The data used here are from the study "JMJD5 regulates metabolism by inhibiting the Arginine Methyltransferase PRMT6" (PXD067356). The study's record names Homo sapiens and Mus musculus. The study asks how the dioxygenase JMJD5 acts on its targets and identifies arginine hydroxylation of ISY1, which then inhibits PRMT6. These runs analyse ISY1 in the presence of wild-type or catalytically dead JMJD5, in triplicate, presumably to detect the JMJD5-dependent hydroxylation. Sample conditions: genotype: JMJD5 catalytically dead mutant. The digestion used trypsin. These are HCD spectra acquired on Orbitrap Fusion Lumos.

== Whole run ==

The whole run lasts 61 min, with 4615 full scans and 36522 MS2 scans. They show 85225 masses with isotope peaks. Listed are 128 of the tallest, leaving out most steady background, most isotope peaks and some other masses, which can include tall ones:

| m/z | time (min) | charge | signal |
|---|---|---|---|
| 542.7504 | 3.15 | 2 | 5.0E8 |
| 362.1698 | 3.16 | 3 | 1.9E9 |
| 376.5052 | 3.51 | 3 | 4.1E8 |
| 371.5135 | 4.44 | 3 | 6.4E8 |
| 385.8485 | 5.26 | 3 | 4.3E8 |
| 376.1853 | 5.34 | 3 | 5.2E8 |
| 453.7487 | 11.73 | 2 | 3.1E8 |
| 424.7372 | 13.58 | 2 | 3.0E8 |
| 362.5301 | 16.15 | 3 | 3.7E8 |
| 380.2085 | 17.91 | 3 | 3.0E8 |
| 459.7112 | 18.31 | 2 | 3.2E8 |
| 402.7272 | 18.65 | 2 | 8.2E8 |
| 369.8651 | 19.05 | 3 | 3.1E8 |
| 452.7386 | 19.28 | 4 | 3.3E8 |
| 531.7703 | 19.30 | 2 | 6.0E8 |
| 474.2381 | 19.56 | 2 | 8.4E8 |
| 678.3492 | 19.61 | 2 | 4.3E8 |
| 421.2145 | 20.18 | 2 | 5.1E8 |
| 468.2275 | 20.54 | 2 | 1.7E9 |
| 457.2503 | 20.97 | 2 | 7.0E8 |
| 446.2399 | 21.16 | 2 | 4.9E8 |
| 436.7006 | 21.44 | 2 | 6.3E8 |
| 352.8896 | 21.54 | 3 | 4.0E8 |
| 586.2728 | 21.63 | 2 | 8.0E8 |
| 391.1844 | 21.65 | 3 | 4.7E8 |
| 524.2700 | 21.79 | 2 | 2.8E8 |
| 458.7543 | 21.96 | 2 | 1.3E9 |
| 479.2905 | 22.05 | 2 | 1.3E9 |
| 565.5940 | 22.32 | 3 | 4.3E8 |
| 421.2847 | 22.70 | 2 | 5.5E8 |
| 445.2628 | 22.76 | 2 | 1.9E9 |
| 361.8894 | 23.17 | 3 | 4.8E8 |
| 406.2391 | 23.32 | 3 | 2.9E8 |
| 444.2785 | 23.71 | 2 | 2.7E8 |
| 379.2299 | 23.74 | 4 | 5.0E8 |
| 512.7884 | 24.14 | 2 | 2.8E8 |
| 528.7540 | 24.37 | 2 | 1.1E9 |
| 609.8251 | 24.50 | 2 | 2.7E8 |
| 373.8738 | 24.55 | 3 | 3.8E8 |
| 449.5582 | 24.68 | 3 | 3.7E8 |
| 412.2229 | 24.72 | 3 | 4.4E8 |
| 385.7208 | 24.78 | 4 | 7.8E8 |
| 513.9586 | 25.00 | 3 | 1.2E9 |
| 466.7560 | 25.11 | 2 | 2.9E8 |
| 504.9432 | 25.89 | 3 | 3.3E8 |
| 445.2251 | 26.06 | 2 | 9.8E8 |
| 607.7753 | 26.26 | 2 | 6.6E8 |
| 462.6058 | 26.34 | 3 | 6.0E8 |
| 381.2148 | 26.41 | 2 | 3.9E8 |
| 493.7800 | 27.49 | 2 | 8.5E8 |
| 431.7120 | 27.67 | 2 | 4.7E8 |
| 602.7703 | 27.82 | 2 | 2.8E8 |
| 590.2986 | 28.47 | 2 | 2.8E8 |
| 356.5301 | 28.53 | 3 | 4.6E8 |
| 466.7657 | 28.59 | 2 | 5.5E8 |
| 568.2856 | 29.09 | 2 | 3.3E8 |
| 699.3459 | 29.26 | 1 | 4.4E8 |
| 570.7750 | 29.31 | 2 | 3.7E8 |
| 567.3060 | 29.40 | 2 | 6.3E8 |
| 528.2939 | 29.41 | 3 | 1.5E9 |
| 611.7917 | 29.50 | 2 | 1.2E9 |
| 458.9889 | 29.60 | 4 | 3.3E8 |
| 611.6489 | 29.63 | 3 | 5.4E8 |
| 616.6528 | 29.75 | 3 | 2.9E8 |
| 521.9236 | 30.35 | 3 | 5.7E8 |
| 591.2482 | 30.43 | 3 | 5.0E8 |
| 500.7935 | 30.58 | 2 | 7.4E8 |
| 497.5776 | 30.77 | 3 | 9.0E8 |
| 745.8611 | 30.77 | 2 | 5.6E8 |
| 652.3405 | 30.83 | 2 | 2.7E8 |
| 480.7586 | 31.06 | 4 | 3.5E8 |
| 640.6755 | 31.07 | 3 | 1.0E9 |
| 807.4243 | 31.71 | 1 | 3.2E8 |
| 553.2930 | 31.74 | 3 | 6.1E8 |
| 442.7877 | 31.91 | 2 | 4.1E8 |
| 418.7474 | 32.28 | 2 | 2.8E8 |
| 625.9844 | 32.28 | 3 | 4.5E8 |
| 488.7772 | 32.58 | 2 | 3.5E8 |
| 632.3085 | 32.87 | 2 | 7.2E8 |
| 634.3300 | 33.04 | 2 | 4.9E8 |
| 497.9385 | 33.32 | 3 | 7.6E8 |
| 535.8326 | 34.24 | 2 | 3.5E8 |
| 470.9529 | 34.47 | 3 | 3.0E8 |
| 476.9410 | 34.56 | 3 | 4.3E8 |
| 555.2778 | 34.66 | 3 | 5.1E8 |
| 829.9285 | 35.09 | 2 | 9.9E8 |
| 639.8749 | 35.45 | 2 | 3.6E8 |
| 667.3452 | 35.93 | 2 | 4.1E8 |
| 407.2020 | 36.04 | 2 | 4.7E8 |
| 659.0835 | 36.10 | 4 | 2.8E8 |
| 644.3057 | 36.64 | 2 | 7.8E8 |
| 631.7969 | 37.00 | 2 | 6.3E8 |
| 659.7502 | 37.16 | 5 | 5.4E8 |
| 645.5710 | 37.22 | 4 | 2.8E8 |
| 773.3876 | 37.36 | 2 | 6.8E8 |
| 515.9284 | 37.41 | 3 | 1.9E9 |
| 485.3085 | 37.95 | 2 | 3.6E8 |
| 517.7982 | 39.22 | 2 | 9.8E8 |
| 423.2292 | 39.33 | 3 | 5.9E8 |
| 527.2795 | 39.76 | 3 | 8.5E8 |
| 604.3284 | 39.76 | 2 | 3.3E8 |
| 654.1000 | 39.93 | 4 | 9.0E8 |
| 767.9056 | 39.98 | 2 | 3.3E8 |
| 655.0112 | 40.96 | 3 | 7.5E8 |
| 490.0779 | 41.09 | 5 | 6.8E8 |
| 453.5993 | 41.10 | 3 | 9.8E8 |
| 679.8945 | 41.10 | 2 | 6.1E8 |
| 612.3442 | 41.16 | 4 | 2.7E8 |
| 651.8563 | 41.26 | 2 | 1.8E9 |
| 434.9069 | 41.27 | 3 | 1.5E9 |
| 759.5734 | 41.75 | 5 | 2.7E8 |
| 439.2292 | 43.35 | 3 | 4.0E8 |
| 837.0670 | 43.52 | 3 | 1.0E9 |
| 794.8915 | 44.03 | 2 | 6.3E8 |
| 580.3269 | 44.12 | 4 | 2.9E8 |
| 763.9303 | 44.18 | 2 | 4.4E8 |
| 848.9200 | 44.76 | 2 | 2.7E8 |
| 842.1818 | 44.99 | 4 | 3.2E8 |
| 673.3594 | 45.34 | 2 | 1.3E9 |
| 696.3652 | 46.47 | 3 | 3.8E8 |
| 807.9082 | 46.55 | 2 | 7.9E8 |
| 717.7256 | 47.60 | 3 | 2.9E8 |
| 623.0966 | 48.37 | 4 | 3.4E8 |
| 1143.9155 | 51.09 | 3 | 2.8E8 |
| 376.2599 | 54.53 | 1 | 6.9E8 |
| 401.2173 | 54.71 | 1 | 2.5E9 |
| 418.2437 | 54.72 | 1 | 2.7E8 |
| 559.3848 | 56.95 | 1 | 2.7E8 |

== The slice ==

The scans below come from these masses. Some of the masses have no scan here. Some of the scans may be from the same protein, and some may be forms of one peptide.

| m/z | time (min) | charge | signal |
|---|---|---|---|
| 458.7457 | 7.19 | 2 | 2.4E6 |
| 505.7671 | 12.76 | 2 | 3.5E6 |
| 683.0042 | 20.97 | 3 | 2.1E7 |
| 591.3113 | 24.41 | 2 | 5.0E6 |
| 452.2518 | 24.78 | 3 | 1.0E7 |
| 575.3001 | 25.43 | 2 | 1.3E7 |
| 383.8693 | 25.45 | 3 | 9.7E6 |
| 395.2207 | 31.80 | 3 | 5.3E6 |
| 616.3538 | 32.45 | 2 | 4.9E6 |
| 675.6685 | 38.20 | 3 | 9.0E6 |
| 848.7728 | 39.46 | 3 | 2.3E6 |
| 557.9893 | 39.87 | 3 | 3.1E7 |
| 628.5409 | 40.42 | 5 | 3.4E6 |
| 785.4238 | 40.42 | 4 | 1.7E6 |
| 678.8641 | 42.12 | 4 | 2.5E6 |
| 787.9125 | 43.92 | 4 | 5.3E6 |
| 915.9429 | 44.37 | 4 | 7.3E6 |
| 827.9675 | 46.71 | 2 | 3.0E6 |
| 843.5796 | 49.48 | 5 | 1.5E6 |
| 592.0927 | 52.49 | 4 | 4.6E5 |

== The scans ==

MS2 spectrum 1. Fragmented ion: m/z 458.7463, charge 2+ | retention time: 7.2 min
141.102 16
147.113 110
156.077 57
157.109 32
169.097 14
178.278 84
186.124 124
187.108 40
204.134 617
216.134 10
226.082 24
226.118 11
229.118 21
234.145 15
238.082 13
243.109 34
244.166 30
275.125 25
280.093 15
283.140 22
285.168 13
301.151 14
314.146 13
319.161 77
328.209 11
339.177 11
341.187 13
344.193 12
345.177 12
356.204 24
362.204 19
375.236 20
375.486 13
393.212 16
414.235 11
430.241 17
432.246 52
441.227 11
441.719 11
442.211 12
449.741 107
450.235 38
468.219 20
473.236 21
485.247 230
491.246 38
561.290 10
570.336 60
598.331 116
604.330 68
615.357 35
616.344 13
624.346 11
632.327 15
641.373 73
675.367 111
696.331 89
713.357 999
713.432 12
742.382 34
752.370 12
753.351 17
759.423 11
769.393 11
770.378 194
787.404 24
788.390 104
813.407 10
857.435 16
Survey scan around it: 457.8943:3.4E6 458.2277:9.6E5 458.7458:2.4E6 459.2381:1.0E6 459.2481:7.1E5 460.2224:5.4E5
ID: RQAELDGK [0.99]
From: Desmoplakin (DSP, P15924)
Explained peaks: 147.11 [y1] | 186.12 [y2-H2O] | 187.11 [y2-NH3] | 204.13 [y2] | 229.12 [internal LD] | 285.17 [b2] | 301.15 [y3-H2O] | 319.16 [y3] | 328.21 [a3] | 339.18 [b3-NH3] | 356.20 [b3] | 414.24 [y4-H2O] | 432.25 [y4] | 449.74 [precursor-H2O(2+)] | 450.24 [precursor-NH3(2+)] | 468.22 [b4-NH3] | 485.25 [b4] | 561.29 [y5] | 570.34 [a5] | 598.33 [b5] | 632.33 [y6] | 696.33 [b6-NH3] | 713.36 [b6] | 742.38 [a7] | 752.37 [b7-H2O] | 753.35 [b7-NH3] | 770.38 [b7]

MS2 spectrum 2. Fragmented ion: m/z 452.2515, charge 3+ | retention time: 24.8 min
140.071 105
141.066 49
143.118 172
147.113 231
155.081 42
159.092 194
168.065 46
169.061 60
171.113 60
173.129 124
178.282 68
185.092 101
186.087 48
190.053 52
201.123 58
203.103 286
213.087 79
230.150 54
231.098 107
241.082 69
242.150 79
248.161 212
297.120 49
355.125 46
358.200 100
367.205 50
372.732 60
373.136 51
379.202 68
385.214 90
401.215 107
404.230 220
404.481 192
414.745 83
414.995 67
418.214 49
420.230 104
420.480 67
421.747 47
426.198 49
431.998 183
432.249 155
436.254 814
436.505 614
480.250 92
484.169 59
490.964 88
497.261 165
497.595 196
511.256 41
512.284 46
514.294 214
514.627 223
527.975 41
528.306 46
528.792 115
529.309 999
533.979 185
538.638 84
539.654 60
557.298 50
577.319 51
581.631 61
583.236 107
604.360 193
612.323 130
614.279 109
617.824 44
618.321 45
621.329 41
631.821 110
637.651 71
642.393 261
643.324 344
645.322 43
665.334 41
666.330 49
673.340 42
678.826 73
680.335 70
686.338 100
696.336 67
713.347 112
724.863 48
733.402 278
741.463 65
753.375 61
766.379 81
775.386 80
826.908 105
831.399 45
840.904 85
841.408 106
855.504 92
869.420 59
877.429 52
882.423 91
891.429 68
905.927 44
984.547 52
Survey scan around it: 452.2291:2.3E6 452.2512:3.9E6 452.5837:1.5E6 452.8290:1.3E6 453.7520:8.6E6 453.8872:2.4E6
ID: IQEENVIPREK [0.90]
From: Leucine-rich PPR motif-containing protein, mitochondrial (LRPPRC, P42704)
Explained peaks: 147.11 [y1] | 242.15 [b2] | 355.13 [internal EEN-H2O] | 373.14 [internal EEN] | 512.28 [y4-NH3] | 529.31 [y4] | 557.30 [y9(2+)] | 612.32 [y10-H2O(2+)] | 614.28 [b5] | 621.33 [y10(2+)] | 642.39 [y5] | 713.35 [b6] | 741.46 [y6] | 855.50 [y7] | 984.55 [y8]

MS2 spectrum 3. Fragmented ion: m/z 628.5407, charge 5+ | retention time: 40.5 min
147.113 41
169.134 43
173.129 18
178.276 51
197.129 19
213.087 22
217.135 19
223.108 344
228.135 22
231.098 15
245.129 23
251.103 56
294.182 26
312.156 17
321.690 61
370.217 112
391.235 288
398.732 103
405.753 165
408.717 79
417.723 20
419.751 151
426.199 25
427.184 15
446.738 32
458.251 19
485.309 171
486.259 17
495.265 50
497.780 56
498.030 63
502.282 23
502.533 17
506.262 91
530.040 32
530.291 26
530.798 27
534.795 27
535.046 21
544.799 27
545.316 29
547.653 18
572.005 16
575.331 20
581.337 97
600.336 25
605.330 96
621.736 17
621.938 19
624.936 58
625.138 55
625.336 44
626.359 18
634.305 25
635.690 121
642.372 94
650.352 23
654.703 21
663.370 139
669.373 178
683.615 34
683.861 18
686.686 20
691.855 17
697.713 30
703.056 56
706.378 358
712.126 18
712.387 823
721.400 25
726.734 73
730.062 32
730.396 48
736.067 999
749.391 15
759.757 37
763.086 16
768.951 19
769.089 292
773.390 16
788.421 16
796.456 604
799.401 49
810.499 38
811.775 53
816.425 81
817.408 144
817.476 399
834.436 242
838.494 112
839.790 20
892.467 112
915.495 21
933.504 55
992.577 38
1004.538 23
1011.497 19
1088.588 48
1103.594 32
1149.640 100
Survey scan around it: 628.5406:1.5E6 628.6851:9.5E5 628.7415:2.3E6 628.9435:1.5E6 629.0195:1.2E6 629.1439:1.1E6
ID: RVALHQGRPREIINTYTEAVQTVDPFK [0.99]
From: Pre-mRNA-splicing factor SYF1 (XAB2, Q9HCS7)
Explained peaks: 147.11 [y1] | 213.09 [internal DP] | 217.14 [internal PF-CO] | 228.14 [internal IN] | 231.10 [internal TE] | 245.13 [internal PF] | 294.18 [y2] | 312.16 [internal VDP] | 391.24 [y3] | 408.72 [y7-H2O(2+)] | 417.72 [y7(2+)] | 458.25 [y8-H2O(2+)] | 506.26 [y4] | 547.65 [b14(3+)] | 581.34 [b15(3+)] | 605.33 [y5] | 624.94 [precursor-H2O(5+)] | 625.14 [precursor-NH3(5+)] | 625.34 [precursor-NH3(5+)+i] | 635.69 [b16(3+)] | 669.37 [b17(3+)] | 706.38 [y6] | 712.39 [b18(3+)] | 736.07 [b19(3+)] | 769.09 [b20(3+)] | 811.78 [b21(3+)] | 816.43 [y7-H2O] | 817.41 [y7-NH3] | 834.44 [y7] | 915.50 [y8-H2O] | 933.50 [y8] | 1004.54 [y9] | 1103.59 [b19(2+)]
Probable co-eluting peptide: SYPFRIQPVPVDPQIK, 3+, precursor 628.68. Ions: 251.10 [b2] | 485.31 [y4] | 600.34 [y5] | 796.46 [y7] | 892.47 [b7] | 992.58 [y9] | 1088.59 [b9]

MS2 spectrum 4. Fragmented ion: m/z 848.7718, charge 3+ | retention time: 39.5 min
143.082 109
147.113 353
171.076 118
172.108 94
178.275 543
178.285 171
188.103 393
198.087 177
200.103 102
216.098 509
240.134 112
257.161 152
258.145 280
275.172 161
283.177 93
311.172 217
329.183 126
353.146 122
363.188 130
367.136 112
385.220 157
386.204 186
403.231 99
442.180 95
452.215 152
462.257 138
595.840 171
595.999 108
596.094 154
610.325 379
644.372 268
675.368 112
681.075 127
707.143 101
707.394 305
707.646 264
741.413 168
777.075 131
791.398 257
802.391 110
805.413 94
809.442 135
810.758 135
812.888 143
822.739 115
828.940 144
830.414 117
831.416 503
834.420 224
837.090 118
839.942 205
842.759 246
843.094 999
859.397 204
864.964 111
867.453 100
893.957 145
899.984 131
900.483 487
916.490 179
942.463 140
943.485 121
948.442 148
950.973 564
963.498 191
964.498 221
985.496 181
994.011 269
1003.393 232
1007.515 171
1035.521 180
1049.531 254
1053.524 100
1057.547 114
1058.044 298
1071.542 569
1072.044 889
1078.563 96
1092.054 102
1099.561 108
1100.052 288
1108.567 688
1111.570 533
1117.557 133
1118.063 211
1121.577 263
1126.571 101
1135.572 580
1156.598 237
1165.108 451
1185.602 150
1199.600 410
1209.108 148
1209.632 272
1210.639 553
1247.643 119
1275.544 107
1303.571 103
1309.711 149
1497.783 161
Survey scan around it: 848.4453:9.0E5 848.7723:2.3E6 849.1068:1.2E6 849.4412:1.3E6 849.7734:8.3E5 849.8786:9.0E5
ID: NTLTQTTENLRRVEEDIQQQK [0.99]
From: Desmoplakin (DSP, P15924)
Explained peaks: 147.11 [y1] | 188.10 [a2] | 198.09 [b2-H2O] | 216.10 [b2] | 257.16 [y2-H2O] | 258.15 [y2-NH3] | 275.17 [y2] | 311.17 [b3-H2O] | 329.18 [b3] | 385.22 [y3-H2O] | 386.20 [y3-NH3] | 403.23 [y3] | 644.37 [y5] | 777.08 [y19(3+)] | 810.76 [y20(3+)] | 828.94 [b14(2+)] | 843.09 [precursor-NH3(3+)] | 942.46 [b16-NH3(2+)] | 943.49 [y15(2+)] | 950.97 [b16(2+)] | 985.50 [y16-NH3(2+)] | 994.01 [y16(2+)] | 1007.52 [b17(2+)] | 1049.53 [y17-NH3(2+)] | 1058.04 [y17(2+)] | 1071.54 [b18(2+)] | 1072.04 [b18(2+)+i] | 1099.56 [y18-H2O(2+)] | 1100.05 [y18-NH3(2+)] | 1108.57 [y18(2+)] | 1126.57 [b19-H2O(2+)] | 1135.57 [b19(2+)] | 1156.60 [y19-NH3(2+)] | 1165.11 [y19(2+)] | 1199.60 [b20(2+)]

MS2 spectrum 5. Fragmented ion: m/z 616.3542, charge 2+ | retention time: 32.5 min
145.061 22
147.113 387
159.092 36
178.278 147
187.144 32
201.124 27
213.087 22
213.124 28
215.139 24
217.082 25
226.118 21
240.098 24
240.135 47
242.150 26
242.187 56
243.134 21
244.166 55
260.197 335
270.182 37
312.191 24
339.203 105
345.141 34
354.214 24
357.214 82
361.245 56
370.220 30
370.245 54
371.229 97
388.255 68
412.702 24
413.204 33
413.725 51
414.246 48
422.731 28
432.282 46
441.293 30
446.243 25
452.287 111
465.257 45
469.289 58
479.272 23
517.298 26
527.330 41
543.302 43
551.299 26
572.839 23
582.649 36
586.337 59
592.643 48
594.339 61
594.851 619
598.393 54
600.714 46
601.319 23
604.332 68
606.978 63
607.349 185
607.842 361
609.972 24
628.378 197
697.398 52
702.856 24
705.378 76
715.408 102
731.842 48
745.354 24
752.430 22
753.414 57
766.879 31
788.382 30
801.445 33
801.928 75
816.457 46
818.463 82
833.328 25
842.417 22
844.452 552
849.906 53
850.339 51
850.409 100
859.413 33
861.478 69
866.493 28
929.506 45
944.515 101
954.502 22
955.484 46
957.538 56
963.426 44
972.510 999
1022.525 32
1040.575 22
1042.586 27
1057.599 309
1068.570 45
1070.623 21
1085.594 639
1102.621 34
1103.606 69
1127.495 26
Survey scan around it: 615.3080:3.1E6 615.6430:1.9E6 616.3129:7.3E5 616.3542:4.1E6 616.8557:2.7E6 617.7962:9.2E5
ID: [Carbamyl]-TLRLTSEQLK [0.90]
From: Phosphatidate phosphatase LPIN1 (LPIN1, Q14693)
Explained peaks: 145.06 [b1] | 147.11 [y1] | 187.14 [internal LT-CO] | 215.14 [internal LT] | 217.08 [internal SE] | 240.14 [b2-H2O] | 242.15 [internal QL] | 242.19 [y2-H2O] | 260.20 [y2] | 345.14 [internal SEQ] | 370.25 [y3-H2O] | 371.23 [y3-NH3] | 388.26 [y3] | 413.73 [b7-H2O(2+)] | 414.25 [b3] | 422.73 [b7(2+)] | 479.27 [y8-NH3(2+)] | 517.30 [y4] | 527.33 [b4] | 543.30 [b9(2+)] | 604.33 [y5] | 607.35 [precursor-H2O(2+)] | 607.84 [precursor-NH3(2+)] | 628.38 [b5] | 697.40 [b6-H2O] | 705.38 [y6] | 715.41 [b6] | 816.46 [a7] | 818.46 [y7] | 844.45 [b7] | 944.52 [a8] | 954.50 [b8-H2O] | 955.48 [b8-NH3] | 957.54 [y8-NH3] | 972.51 [b8] | 1057.60 [a9] | 1068.57 [b9-NH3] | 1070.62 [y9-NH3] | 1085.59 [b9]

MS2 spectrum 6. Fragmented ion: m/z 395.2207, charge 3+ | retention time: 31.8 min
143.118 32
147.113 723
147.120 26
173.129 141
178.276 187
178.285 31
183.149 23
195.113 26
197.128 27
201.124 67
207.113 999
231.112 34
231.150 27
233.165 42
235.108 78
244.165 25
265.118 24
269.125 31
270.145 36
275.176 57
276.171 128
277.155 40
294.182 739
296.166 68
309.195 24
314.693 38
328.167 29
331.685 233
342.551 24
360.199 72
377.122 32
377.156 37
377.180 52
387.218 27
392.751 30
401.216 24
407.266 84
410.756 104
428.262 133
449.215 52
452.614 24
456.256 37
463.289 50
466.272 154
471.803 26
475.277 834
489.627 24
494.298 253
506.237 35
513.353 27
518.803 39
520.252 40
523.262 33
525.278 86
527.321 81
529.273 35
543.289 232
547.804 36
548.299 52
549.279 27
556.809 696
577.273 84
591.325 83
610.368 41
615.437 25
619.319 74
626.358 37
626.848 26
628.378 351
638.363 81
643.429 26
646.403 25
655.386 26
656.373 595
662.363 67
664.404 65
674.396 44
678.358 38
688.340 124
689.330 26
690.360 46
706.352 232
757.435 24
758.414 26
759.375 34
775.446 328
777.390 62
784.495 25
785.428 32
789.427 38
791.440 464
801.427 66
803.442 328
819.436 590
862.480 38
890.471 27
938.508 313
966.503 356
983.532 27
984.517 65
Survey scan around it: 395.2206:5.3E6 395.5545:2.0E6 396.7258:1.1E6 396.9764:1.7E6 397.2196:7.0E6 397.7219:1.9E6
ID: AYERGISLFK [0.99]
From: Pre-mRNA-splicing factor SYF1 (XAB2, Q9HCS7)
Explained peaks: 147.11 [y1] | 173.13 [internal IS-CO] | 201.12 [internal IS] | 207.11 [a2] | 235.11 [b2] | 276.17 [y2-H2O] | 277.16 [y2-NH3] | 294.18 [y2] | 407.27 [y3] | 410.76 [y7(2+)] | 449.22 [internal YER] | 456.26 [internal ERGI] | 466.27 [y8-H2O(2+)] | 475.28 [y8(2+)] | 494.30 [y4] | 506.24 [internal YERG] | 520.25 [b4] | 547.80 [y9-H2O(2+)] | 548.30 [y9-NH3(2+)] | 549.28 [a5] | 556.81 [y9(2+)] | 577.27 [b5] | 662.36 [a6] | 664.40 [y6] | 690.36 [b6] | 759.38 [b7-H2O] | 777.39 [b7] | 862.48 [a8] | 890.47 [b8]

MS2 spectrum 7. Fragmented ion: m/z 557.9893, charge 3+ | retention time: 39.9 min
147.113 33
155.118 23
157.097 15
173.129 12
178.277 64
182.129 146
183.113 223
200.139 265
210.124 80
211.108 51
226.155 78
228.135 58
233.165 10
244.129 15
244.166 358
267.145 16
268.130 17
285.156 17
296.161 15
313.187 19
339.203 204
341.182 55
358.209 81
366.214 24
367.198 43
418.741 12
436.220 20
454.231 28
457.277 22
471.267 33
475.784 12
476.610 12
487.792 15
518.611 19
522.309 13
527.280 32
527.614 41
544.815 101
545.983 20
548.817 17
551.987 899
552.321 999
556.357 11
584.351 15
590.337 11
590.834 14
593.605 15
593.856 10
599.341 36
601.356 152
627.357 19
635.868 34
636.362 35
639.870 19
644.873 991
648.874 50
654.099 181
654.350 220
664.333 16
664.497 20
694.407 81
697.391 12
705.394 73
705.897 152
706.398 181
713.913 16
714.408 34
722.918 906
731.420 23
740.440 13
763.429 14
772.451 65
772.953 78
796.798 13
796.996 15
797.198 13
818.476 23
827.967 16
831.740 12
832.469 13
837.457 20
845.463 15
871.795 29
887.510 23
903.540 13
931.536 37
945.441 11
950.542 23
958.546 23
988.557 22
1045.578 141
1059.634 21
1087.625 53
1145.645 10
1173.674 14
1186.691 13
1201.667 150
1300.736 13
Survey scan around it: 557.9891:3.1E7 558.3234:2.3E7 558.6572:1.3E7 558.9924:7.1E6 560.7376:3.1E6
ID: QVGVSLNRIFTVNPK [0.99]
From: Phosphatidate phosphatase LPIN1 (LPIN1, Q14693)
Explained peaks: 147.11 [y1] | 157.10 [internal VG] | 200.14 [a2] | 210.12 [b2-H2O] | 211.11 [b2-NH3] | 226.16 [y2-H2O] | 228.14 [b2] | 244.13 [internal GVS] | 244.17 [y2] | 267.15 [b3-H2O] | 268.13 [b3-NH3] | 285.16 [b3] | 341.18 [y3-NH3] | 358.21 [y3] | 366.21 [b4-H2O] | 367.20 [b4-NH3] | 418.74 [b8-H2O(2+)] | 454.23 [b5-NH3] | 457.28 [y4] | 471.27 [internal SLNR] | 487.79 [y8(2+)] | 544.82 [y9(2+)] | 548.82 [b10-H2O(2+)] | 551.99 [precursor-H2O(3+)] | 552.32 [precursor-H2O(3+)+i] | 599.34 [b11-H2O(2+)] | 601.36 [y10(2+)] | 635.87 [y11-H2O(2+)] | 636.36 [y11-NH3(2+)] | 644.87 [y11(2+)] | 648.87 [b12-H2O(2+)] | 694.41 [y12(2+)] | 705.39 [y6] | 705.90 [b13-H2O(2+)] | 706.40 [b13-H2O(2+)+i] | 713.91 [y13-H2O(2+)] | 714.41 [y13-NH3(2+)] | 722.92 [y13(2+)] | 763.43 [b14(2+)] | 772.45 [y14(2+)] | 772.95 [y14(2+)+i] | 818.48 [y7] | 837.46 [b8-NH3] | 950.54 [b9-NH3]

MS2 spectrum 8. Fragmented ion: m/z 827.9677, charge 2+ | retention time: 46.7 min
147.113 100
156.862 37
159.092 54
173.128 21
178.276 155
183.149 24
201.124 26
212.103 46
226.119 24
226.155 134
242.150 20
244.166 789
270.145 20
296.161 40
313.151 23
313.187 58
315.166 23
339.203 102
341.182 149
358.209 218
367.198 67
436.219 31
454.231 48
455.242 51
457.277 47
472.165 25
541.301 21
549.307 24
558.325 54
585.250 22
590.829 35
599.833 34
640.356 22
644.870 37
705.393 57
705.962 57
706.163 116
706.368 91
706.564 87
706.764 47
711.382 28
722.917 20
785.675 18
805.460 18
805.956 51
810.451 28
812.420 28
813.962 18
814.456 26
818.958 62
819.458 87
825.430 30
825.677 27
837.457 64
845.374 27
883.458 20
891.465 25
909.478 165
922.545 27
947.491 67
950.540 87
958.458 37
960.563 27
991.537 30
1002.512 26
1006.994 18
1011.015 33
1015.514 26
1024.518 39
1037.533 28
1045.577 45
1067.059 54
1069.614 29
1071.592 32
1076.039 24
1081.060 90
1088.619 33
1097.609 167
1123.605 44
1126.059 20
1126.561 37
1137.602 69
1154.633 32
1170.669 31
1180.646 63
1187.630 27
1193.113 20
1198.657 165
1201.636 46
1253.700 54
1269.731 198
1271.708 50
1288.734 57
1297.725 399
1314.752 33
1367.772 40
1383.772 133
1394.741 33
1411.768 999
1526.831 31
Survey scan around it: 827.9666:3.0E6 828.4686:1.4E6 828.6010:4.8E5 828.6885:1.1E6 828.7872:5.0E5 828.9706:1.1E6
Against scan 7, this peptide measures about 17.03 Da lighter. The peaks in common include that scan's y1, y2, y3, y4, y6, y11(2+) and y13(2+).
ID: [Gln->pyro-Glu]-QVGVSLNRIFTVNPK [0.98]
From: Phosphatidate phosphatase LPIN1 (LPIN1, Q14693)
Explained peaks: 147.11 [y1] | 173.13 [internal SL-CO] | 201.12 [internal SL] | 212.10 [internal NP] | 226.16 [y2-H2O] | 244.17 [y2] | 315.17 [internal SLN] | 339.20 [a4] | 341.18 [y3-NH3] | 358.21 [y3] | 367.20 [b4] | 436.22 [b5-H2O] | 454.23 [b5] | 457.28 [y4] | 541.30 [y5-NH3] | 549.31 [b10(2+)] | 558.33 [y5] | 590.83 [b11-H2O(2+)] | 599.83 [b11(2+)] | 640.36 [b12-H2O(2+)] | 644.87 [y11(2+)] | 705.39 [y6] | 722.92 [y13(2+)] | 818.96 [precursor-H2O(2+)] | 819.46 [precursor-NH3(2+)] | 837.46 [b8] | 922.55 [a9] | 950.54 [b9] | 1069.61 [a10] | 1071.59 [y9-NH3] | 1088.62 [y9] | 1097.61 [b10] | 1170.67 [a11] | 1180.65 [b11-H2O] | 1198.66 [b11] | 1269.73 [a12] | 1271.71 [y11-NH3] | 1288.73 [y11] | 1297.73 [b12] | 1383.77 [a13] | 1394.74 [b13-NH3] | 1411.77 [b13]

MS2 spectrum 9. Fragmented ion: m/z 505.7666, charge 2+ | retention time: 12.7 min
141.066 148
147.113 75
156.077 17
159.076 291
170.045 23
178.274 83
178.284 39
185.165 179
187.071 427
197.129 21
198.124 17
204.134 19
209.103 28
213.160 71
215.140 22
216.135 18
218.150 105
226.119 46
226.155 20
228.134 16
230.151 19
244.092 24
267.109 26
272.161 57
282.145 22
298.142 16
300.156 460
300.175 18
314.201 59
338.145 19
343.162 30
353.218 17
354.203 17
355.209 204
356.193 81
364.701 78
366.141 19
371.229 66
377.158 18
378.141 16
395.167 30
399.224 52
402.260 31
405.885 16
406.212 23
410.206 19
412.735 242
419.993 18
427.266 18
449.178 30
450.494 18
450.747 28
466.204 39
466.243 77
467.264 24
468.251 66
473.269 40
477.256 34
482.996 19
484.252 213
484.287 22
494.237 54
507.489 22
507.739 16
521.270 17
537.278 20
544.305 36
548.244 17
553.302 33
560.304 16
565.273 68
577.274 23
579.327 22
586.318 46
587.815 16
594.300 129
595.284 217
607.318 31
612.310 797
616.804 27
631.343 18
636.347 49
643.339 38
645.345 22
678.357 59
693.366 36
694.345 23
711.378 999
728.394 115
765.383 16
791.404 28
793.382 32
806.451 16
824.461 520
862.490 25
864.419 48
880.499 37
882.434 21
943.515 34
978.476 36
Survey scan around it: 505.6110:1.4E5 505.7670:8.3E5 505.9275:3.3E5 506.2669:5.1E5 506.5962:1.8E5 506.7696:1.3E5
ID: GELVQEHAK [0.99]
From: Phosphatidate phosphatase LPIN1 (LPIN1, Q14693)
Explained peaks: 147.11 [y1] | 159.08 [a2] | 185.17 [internal LV-CO] | 187.07 [b2] | 209.10 [internal HA] | 213.16 [internal LV] | 218.15 [y2] | 228.13 [internal VQ] | 267.11 [internal EH] | 272.16 [a3] | 282.15 [b3-H2O] | 298.14 [y5-NH3(2+)] | 300.16 [b3] | 338.15 [internal EHA] | 355.21 [y3] | 356.19 [y6(2+)] | 371.23 [a4] | 377.16 [internal QEH-H2O] | 395.17 [internal QEH] | 399.22 [b4] | 412.74 [y7(2+)] | 466.20 [internal QEHA] | 466.24 [y4-H2O] | 468.25 [y8-H2O(2+)] | 477.26 [y8(2+)] | 484.25 [y4] | 494.24 [internal VQEH] | 594.30 [y5-H2O] | 595.28 [y5-NH3] | 612.31 [y5] | 693.37 [y6-H2O] | 711.38 [y6] | 793.38 [b7] | 806.45 [y7-H2O] | 824.46 [y7] | 864.42 [b8]

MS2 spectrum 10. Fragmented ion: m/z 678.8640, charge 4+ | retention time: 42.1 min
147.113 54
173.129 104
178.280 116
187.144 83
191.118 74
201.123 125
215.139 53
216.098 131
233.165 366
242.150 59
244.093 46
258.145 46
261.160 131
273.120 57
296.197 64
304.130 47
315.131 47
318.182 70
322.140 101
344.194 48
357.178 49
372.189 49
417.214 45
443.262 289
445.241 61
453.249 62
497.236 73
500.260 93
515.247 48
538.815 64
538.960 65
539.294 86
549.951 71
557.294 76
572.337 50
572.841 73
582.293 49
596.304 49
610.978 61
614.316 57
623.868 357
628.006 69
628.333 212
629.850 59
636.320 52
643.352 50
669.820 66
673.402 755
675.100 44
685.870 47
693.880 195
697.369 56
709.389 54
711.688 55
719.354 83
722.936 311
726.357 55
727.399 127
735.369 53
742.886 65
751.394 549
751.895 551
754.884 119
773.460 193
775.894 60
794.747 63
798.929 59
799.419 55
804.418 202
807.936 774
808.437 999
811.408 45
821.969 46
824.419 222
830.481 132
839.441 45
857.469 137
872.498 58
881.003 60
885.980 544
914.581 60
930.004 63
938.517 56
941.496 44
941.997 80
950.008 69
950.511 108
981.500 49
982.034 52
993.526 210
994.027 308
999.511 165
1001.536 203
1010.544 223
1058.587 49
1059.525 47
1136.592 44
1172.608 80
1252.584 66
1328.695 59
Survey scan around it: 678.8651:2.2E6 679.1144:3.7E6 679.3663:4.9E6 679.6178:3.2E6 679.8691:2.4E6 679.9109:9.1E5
ID: LSLQDAVSQGVIDQDMATRLKPAQK [0.99]
From: Desmoplakin (DSP, P15924)
Explained peaks: 147.11 [y1] | 173.13 [a2] | 201.12 [b2] | 258.15 [y2-NH3] | 273.12 [internal SQG] | 296.20 [b3-H2O] | 315.13 [internal QDA] | 357.18 [internal LQD] | 372.19 [internal VSQG] | 443.26 [y4] | 538.96 [y14(3+)] | 539.29 [y14(3+)+i] | 557.29 [b5] | 572.34 [y10(2+)] | 628.33 [b6] | 629.85 [y11(2+)] | 693.88 [y12(2+)] | 709.39 [b7-H2O] | 727.40 [b7] | 742.89 [y13-NH3(2+)] | 751.39 [y13(2+)] | 751.90 [y13(2+)+i] | 798.93 [y14-H2O(2+)] | 799.42 [y14-NH3(2+)] | 807.94 [y14(2+)] | 808.44 [y14(2+)+i] | 857.47 [y15(2+)] | 885.98 [y16(2+)] | 941.50 [y17-NH3(2+)] | 942.00 [y17-NH3(2+)+i] | 950.01 [y17(2+)] | 950.51 [y17(2+)+i] | 981.50 [b10-H2O] | 993.53 [y18(2+)] | 994.03 [y18(2+)+i] | 999.51 [b10]

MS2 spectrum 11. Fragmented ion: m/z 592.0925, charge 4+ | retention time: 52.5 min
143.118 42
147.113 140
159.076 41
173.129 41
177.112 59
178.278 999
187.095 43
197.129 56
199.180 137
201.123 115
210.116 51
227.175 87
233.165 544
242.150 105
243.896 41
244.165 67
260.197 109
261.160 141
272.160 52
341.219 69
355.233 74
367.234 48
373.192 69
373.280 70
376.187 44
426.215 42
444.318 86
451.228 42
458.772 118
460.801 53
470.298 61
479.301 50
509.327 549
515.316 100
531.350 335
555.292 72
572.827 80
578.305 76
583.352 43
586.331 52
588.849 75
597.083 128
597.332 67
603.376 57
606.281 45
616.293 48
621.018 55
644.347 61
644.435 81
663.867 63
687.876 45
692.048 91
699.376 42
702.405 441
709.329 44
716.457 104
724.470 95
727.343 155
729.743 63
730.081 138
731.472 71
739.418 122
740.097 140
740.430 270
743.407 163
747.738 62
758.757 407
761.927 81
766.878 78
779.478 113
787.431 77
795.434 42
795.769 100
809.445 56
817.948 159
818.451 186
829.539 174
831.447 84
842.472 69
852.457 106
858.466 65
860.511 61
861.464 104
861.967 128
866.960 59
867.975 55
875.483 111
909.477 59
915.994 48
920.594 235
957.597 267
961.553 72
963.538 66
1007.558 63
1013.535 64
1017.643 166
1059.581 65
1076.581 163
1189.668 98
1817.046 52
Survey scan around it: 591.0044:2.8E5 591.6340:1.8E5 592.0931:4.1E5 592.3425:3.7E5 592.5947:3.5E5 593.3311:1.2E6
ID: FLLERIAPVHIDTESISALIK [0.99]
From: Sister chromatid cohesion protein PDS5 homolog B (PDS5B, Q9NTI5)
Explained peaks: 147.11 [y1] | 233.17 [a2] | 260.20 [y2] | 261.16 [b2] | 272.16 [internal ISA] | 373.28 [y3] | 444.32 [y4] | 531.35 [y5] | 586.33 [y11-H2O(2+)] | 588.85 [b10(2+)] | 644.44 [y6] | 663.87 [y12(2+)] | 702.41 [y19(3+)] | 731.47 [y7] | 740.10 [y20(3+)] | 740.43 [y20(3+)+i] | 761.93 [y14(2+)] | 817.95 [b14(2+)] | 818.45 [b14(2+)+i] | 852.46 [b15-H2O(2+)] | 860.51 [y8] | 861.46 [b15(2+)] | 861.97 [b15(2+)+i] | 961.55 [y9] | 1076.58 [y10] | 1189.67 [y11]

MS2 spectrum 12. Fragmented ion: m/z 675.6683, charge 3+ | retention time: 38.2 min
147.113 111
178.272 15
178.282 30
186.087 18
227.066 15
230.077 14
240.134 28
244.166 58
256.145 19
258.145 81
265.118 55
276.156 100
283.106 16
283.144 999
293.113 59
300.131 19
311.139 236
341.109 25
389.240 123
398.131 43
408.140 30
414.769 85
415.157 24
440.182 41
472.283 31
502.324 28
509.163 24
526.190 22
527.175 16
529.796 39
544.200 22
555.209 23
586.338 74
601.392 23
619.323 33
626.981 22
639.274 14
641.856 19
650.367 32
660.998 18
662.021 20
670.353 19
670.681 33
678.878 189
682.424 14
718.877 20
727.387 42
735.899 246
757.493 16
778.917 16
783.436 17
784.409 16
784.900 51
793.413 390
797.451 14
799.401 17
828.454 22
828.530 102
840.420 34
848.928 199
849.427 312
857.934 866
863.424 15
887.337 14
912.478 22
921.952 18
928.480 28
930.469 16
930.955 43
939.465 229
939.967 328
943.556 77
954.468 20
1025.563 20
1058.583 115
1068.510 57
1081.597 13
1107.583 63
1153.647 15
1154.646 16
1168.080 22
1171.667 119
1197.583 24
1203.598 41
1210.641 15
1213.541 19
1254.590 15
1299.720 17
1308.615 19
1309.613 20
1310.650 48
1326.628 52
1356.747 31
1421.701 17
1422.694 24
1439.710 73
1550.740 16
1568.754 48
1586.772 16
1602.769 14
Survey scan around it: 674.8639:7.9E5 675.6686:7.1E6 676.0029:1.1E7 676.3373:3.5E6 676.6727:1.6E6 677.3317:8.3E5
ID: FYEDNGQLDDARVILEK [0.99]
From: Pre-mRNA-splicing factor SYF1 (XAB2, Q9HCS7)
Explained peaks: 147.11 [y1] | 186.09 [internal GQ] | 230.08 [internal DN] | 258.15 [y2-H2O] | 265.12 [internal YE-CO] | 276.16 [y2] | 283.14 [a2] | 293.11 [internal YE] | 300.13 [internal NGQ] | 311.14 [b2] | 389.24 [y3] | 408.14 [internal YED] | 414.77 [y7(2+)] | 415.16 [internal DNGQ] | 440.18 [b3] | 472.28 [y8(2+)] | 502.32 [y4] | 529.80 [y9(2+)] | 555.21 [b4] | 586.34 [y10(2+)] | 601.39 [y5] | 641.86 [y11-NH3(2+)] | 650.37 [y11(2+)] | 678.88 [y12(2+)] | 727.39 [y13-NH3(2+)] | 735.90 [y13(2+)] | 757.49 [y6] | 784.41 [y14-H2O(2+)] | 784.90 [y14-NH3(2+)] | 793.41 [y14(2+)] | 828.53 [y7] | 848.93 [y15-H2O(2+)] | 849.43 [y15-NH3(2+)] | 857.93 [y15(2+)] | 930.47 [y16-H2O(2+)] | 939.47 [y16(2+)] | 939.97 [y16(2+)+i] | 943.56 [y8] | 1058.58 [y9] | 1153.65 [y10-H2O] | 1154.65 [y10-NH3] | 1171.67 [y10] | 1299.72 [y11] | 1356.75 [y12]

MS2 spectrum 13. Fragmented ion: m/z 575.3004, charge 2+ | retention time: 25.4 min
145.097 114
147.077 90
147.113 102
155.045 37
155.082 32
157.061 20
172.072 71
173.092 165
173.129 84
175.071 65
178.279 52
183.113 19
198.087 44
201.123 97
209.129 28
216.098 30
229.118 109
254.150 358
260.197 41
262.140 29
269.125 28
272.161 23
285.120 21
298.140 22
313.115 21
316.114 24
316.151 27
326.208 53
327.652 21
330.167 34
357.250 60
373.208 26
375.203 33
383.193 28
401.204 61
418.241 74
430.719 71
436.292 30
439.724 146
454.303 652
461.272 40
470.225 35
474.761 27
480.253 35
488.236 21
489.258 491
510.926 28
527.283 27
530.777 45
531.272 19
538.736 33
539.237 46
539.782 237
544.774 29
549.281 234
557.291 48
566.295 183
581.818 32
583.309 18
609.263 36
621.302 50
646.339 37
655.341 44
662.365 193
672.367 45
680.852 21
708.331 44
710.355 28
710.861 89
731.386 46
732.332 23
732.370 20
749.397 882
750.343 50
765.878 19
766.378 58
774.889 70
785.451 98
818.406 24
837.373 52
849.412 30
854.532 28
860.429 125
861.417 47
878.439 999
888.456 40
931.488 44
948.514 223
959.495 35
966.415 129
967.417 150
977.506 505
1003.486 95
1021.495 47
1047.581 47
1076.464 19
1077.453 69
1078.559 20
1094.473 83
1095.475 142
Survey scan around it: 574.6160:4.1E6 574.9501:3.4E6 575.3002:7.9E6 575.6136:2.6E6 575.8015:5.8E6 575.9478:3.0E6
ID: ATVESIMRDK [0.99]
From: Phosphatidate phosphatase LPIN1 (LPIN1, Q14693)
Explained peaks: 145.10 [a2] | 147.11 [y1] | 155.08 [b2-H2O] | 173.09 [b2] | 173.13 [internal TV-CO] | 183.11 [internal TV-H2O] | 201.12 [internal TV] | 229.12 [internal VE] | 254.15 [b3-H2O] | 262.14 [y2] | 272.16 [b3] | 298.14 [internal VES-H2O] | 316.15 [internal VES] | 330.17 [internal TVE] | 373.21 [a4] | 375.20 [y6(2+)] | 383.19 [b4-H2O] | 401.20 [b4] | 418.24 [y3] | 430.72 [y7-H2O(2+)] | 439.72 [y7(2+)] | 470.23 [b5-H2O] | 480.25 [y8-H2O(2+)] | 488.24 [b5] | 489.26 [y8(2+)] | 530.78 [y9-H2O(2+)] | 531.27 [y4-H2O] | 539.78 [y9(2+)] | 549.28 [y4] | 566.30 [precursor-H2O(2+)] | 583.31 [b6-H2O] | 662.37 [y5] | 731.39 [y6-H2O] | 749.40 [y6] | 860.43 [y7-H2O] | 861.42 [y7-NH3] | 878.44 [y7] | 888.46 [b8] | 959.50 [y8-H2O] | 977.51 [y8] | 1003.49 [b9] | 1078.56 [y9]

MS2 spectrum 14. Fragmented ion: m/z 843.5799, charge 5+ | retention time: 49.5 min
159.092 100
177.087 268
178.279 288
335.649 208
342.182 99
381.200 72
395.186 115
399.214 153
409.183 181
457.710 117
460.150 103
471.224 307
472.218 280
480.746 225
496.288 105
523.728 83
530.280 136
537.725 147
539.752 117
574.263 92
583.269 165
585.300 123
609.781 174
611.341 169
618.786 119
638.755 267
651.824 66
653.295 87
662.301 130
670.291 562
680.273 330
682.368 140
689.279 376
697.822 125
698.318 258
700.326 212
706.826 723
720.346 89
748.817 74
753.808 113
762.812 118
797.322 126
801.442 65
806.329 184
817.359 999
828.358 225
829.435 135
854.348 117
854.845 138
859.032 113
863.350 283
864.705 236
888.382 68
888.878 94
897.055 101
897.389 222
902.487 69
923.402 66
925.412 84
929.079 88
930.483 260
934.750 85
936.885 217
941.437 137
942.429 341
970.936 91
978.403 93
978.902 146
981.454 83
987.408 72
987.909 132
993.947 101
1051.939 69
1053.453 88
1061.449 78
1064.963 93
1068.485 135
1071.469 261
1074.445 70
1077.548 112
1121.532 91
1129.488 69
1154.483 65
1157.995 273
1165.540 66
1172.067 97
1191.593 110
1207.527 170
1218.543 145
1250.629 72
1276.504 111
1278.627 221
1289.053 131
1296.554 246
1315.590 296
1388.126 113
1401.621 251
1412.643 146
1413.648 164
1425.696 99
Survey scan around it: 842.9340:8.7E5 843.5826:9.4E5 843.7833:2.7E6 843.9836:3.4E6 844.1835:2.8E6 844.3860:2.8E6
ID: RSHSSDFPC[Carbamidomethyl]SDTFSNFTFWREPLPPFENQDIHSASA [0.99]
From: Phosphatidate phosphatase LPIN1 (LPIN1, Q14693)
Explained peaks: 159.09 [immonium W] | 177.09 [y2] | 335.65 [b6(2+)] | 342.18 [internal PPF] | 381.20 [b3] | 409.18 [b7(2+)] | 457.71 [b8(2+)] | 460.15 [internal PC[Carbamidomethyl]SD] | 471.22 [internal PPFE] | 472.22 [y5] | 496.29 [internal REPL] | 537.73 [b9(2+)] | 585.30 [y6] | 638.76 [b11(2+)] | 670.29 [b6] | 680.27 [b12-H2O(2+)] | 689.28 [b12(2+)] | 697.82 [y13-H2O(2+)] | 698.32 [y13-NH3(2+)] | 700.33 [y7] | 706.83 [y13(2+)] | 753.81 [b13-H2O(2+)] | 762.81 [b13(2+)] | 797.32 [b14-H2O(2+)] | 806.33 [b14(2+)] | 817.36 [b7] | 854.35 [b15-H2O(2+)] | 854.85 [b15-H2O(2+)+i] | 863.35 [b15(2+)] | 864.71 [b21(3+)] | 897.06 [b22(3+)] | 897.39 [b8-NH3] | 934.75 [b23(3+)] | 936.89 [b16(2+)] | 942.43 [y9] | 978.40 [b17-H2O(2+)] | 978.90 [b17-NH3(2+)] | 987.41 [b17(2+)] | 987.91 [b17(2+)+i] | 1051.94 [b18-H2O(2+)] | 1053.45 [y10-H2O] | 1071.47 [y10] | 1074.45 [b9] | 1218.54 [y11] | 1276.50 [b11] | 1296.55 [b21(2+)] | 1315.59 [y12] | 1401.62 [b23(2+)] | 1412.64 [y13] | 1413.65 [y13+i]

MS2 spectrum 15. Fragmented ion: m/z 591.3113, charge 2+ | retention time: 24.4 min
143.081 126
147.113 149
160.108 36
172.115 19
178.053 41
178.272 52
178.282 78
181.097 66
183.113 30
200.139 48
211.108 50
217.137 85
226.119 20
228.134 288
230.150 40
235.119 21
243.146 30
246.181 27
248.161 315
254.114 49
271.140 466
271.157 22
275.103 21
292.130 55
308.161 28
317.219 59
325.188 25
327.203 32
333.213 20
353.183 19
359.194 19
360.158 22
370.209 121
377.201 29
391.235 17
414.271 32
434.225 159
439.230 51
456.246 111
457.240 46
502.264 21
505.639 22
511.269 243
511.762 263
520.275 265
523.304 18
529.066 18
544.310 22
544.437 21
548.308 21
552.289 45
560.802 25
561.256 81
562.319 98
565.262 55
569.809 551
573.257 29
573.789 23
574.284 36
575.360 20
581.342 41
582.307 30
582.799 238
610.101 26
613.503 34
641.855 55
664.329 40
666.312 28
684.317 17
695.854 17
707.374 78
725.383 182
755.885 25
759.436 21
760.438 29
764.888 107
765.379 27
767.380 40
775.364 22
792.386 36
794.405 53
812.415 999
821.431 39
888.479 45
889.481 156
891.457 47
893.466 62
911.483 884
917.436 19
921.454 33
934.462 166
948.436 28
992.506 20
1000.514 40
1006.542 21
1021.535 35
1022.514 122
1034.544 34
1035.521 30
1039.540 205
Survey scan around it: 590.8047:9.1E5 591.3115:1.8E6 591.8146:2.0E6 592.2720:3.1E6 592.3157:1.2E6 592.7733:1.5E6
ID: no confident match

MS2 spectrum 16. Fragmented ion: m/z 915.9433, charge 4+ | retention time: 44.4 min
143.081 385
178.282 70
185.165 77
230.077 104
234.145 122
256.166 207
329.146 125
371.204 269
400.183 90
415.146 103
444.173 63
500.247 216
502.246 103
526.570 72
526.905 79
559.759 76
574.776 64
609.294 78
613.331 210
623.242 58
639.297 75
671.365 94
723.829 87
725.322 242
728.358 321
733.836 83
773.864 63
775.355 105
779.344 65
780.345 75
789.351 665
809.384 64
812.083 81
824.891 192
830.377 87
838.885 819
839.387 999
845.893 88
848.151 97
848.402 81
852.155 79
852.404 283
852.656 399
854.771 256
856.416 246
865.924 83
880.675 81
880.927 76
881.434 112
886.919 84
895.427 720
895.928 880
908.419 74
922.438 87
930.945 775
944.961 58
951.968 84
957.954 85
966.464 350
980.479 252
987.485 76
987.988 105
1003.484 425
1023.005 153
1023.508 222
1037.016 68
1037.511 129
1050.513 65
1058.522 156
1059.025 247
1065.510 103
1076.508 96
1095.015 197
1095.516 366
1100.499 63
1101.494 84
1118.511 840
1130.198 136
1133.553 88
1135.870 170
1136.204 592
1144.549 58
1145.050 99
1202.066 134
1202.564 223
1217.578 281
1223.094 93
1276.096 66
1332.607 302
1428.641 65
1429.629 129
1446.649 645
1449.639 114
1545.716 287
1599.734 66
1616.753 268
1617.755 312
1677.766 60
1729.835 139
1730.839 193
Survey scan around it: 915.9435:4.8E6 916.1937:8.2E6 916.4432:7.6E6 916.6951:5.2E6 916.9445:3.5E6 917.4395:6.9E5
ID: [Carbamyl]-VIPDSDAHRAGLQEGDQVLAVNDVDFQDIEHSK [0.85]; another sequence or form [0.15]
From: PDZ domain-containing protein 11 (PDZD11, Q5EBL8)
Explained peaks: 143.08 [b1] | 234.15 [y2] | 256.17 [b2] | 329.15 [internal VND] | 371.20 [y3] | 400.18 [internal GDQV] | 415.15 [internal PDSD] | 444.17 [internal NDVD] | 500.25 [y4] | 502.25 [y8(2+)] | 559.76 [y9(2+)] | 609.29 [y10(2+)] | 613.33 [y5] | 623.24 [internal PDSDAH] | 723.83 [y12(2+)] | 728.36 [y6] | 839.39 [y7-NH3] | 852.16 [y31(4+)] | 852.40 [y31(4+)+i] | 852.66 [y31(4+)+2i] | 856.42 [y7] | 908.42 [b17-NH3(2+)] | 957.95 [b18-NH3(2+)] | 966.46 [b18(2+)] | 1003.48 [y8] | 1023.01 [b19(2+)] | 1023.51 [b19(2+)+i] | 1058.52 [b20(2+)] | 1059.03 [b20(2+)+i] | 1100.50 [y9-H2O] | 1101.49 [y9-NH3] | 1118.51 [y9] | 1135.87 [y31(3+)] | 1136.20 [y31(3+)+i] | 1144.55 [b11-H2O] | 1217.58 [y10] | 1332.61 [y11] | 1428.64 [y12-H2O] | 1429.63 [y12-NH3] | 1446.65 [y12] | 1545.72 [y13] | 1599.73 [y14-NH3] | 1616.75 [y14] | 1617.76 [y14+i] | 1729.84 [y15] | 1730.84 [y15+i]

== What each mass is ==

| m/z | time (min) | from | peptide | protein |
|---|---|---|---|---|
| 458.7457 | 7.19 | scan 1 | RQAELDGK | DSP |
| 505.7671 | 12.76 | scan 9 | GELVQEHAK | LPIN1 |
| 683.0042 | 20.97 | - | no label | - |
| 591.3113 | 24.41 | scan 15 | no label | - |
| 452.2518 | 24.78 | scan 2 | IQEENVIPREK | LRPPRC |
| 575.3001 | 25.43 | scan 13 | ATVESIMRDK | LPIN1 |
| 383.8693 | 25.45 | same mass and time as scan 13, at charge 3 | ATVESIMRDK | LPIN1 |
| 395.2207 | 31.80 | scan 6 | AYERGISLFK | XAB2 |
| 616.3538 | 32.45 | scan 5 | [Carbamyl]-TLRLTSEQLK | LPIN1 |
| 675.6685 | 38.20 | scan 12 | FYEDNGQLDDARVILEK | XAB2 |
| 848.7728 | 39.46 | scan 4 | NTLTQTTENLRRVEEDIQQQK | DSP |
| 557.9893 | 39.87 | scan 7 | QVGVSLNRIFTVNPK | LPIN1 |
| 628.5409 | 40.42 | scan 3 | RVALHQGRPREIINTYTEAVQTVDPFK | XAB2 |
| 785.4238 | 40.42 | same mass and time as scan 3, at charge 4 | RVALHQGRPREIINTYTEAVQTVDPFK | XAB2 |
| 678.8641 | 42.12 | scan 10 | LSLQDAVSQGVIDQDMATRLKPAQK | DSP |
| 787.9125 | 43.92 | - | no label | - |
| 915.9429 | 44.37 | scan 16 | [Carbamyl]-VIPDSDAHRAGLQEGDQVLAVNDVDFQDIEHSK | PDZD11 |
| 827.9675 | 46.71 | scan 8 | [Gln->pyro-Glu]-QVGVSLNRIFTVNPK | LPIN1 |
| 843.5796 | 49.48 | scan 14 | RSHSSDFPC[Carbamidomethyl]SDTFSNFTFWREPLPPFENQDIHSASA | LPIN1 |
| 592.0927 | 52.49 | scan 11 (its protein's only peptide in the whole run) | FLLERIAPVHIDTESISALIK | PDS5B (rests on one peptide) |

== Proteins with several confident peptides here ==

- Scans 1, 4 and 10: 3 peptides of Desmoplakin (DSP, P15924). These scans cover residues 1084-1091, 1414-1434 and 2669-2693 of its 2871 residues.
- Scans 3, 6 and 12: 3 peptides of Pre-mRNA-splicing factor SYF1 (XAB2, Q9HCS7). These scans cover residues 363-389, 404-420 and 540-549 of its 855 residues.
- Scans 5, 7, 8, 9, 13 and 14: 5 peptides of Phosphatidate phosphatase LPIN1 (LPIN1, Q14693). These scans cover residues 536-545, 627-636, 810-833 and 855-890 of its 890 residues.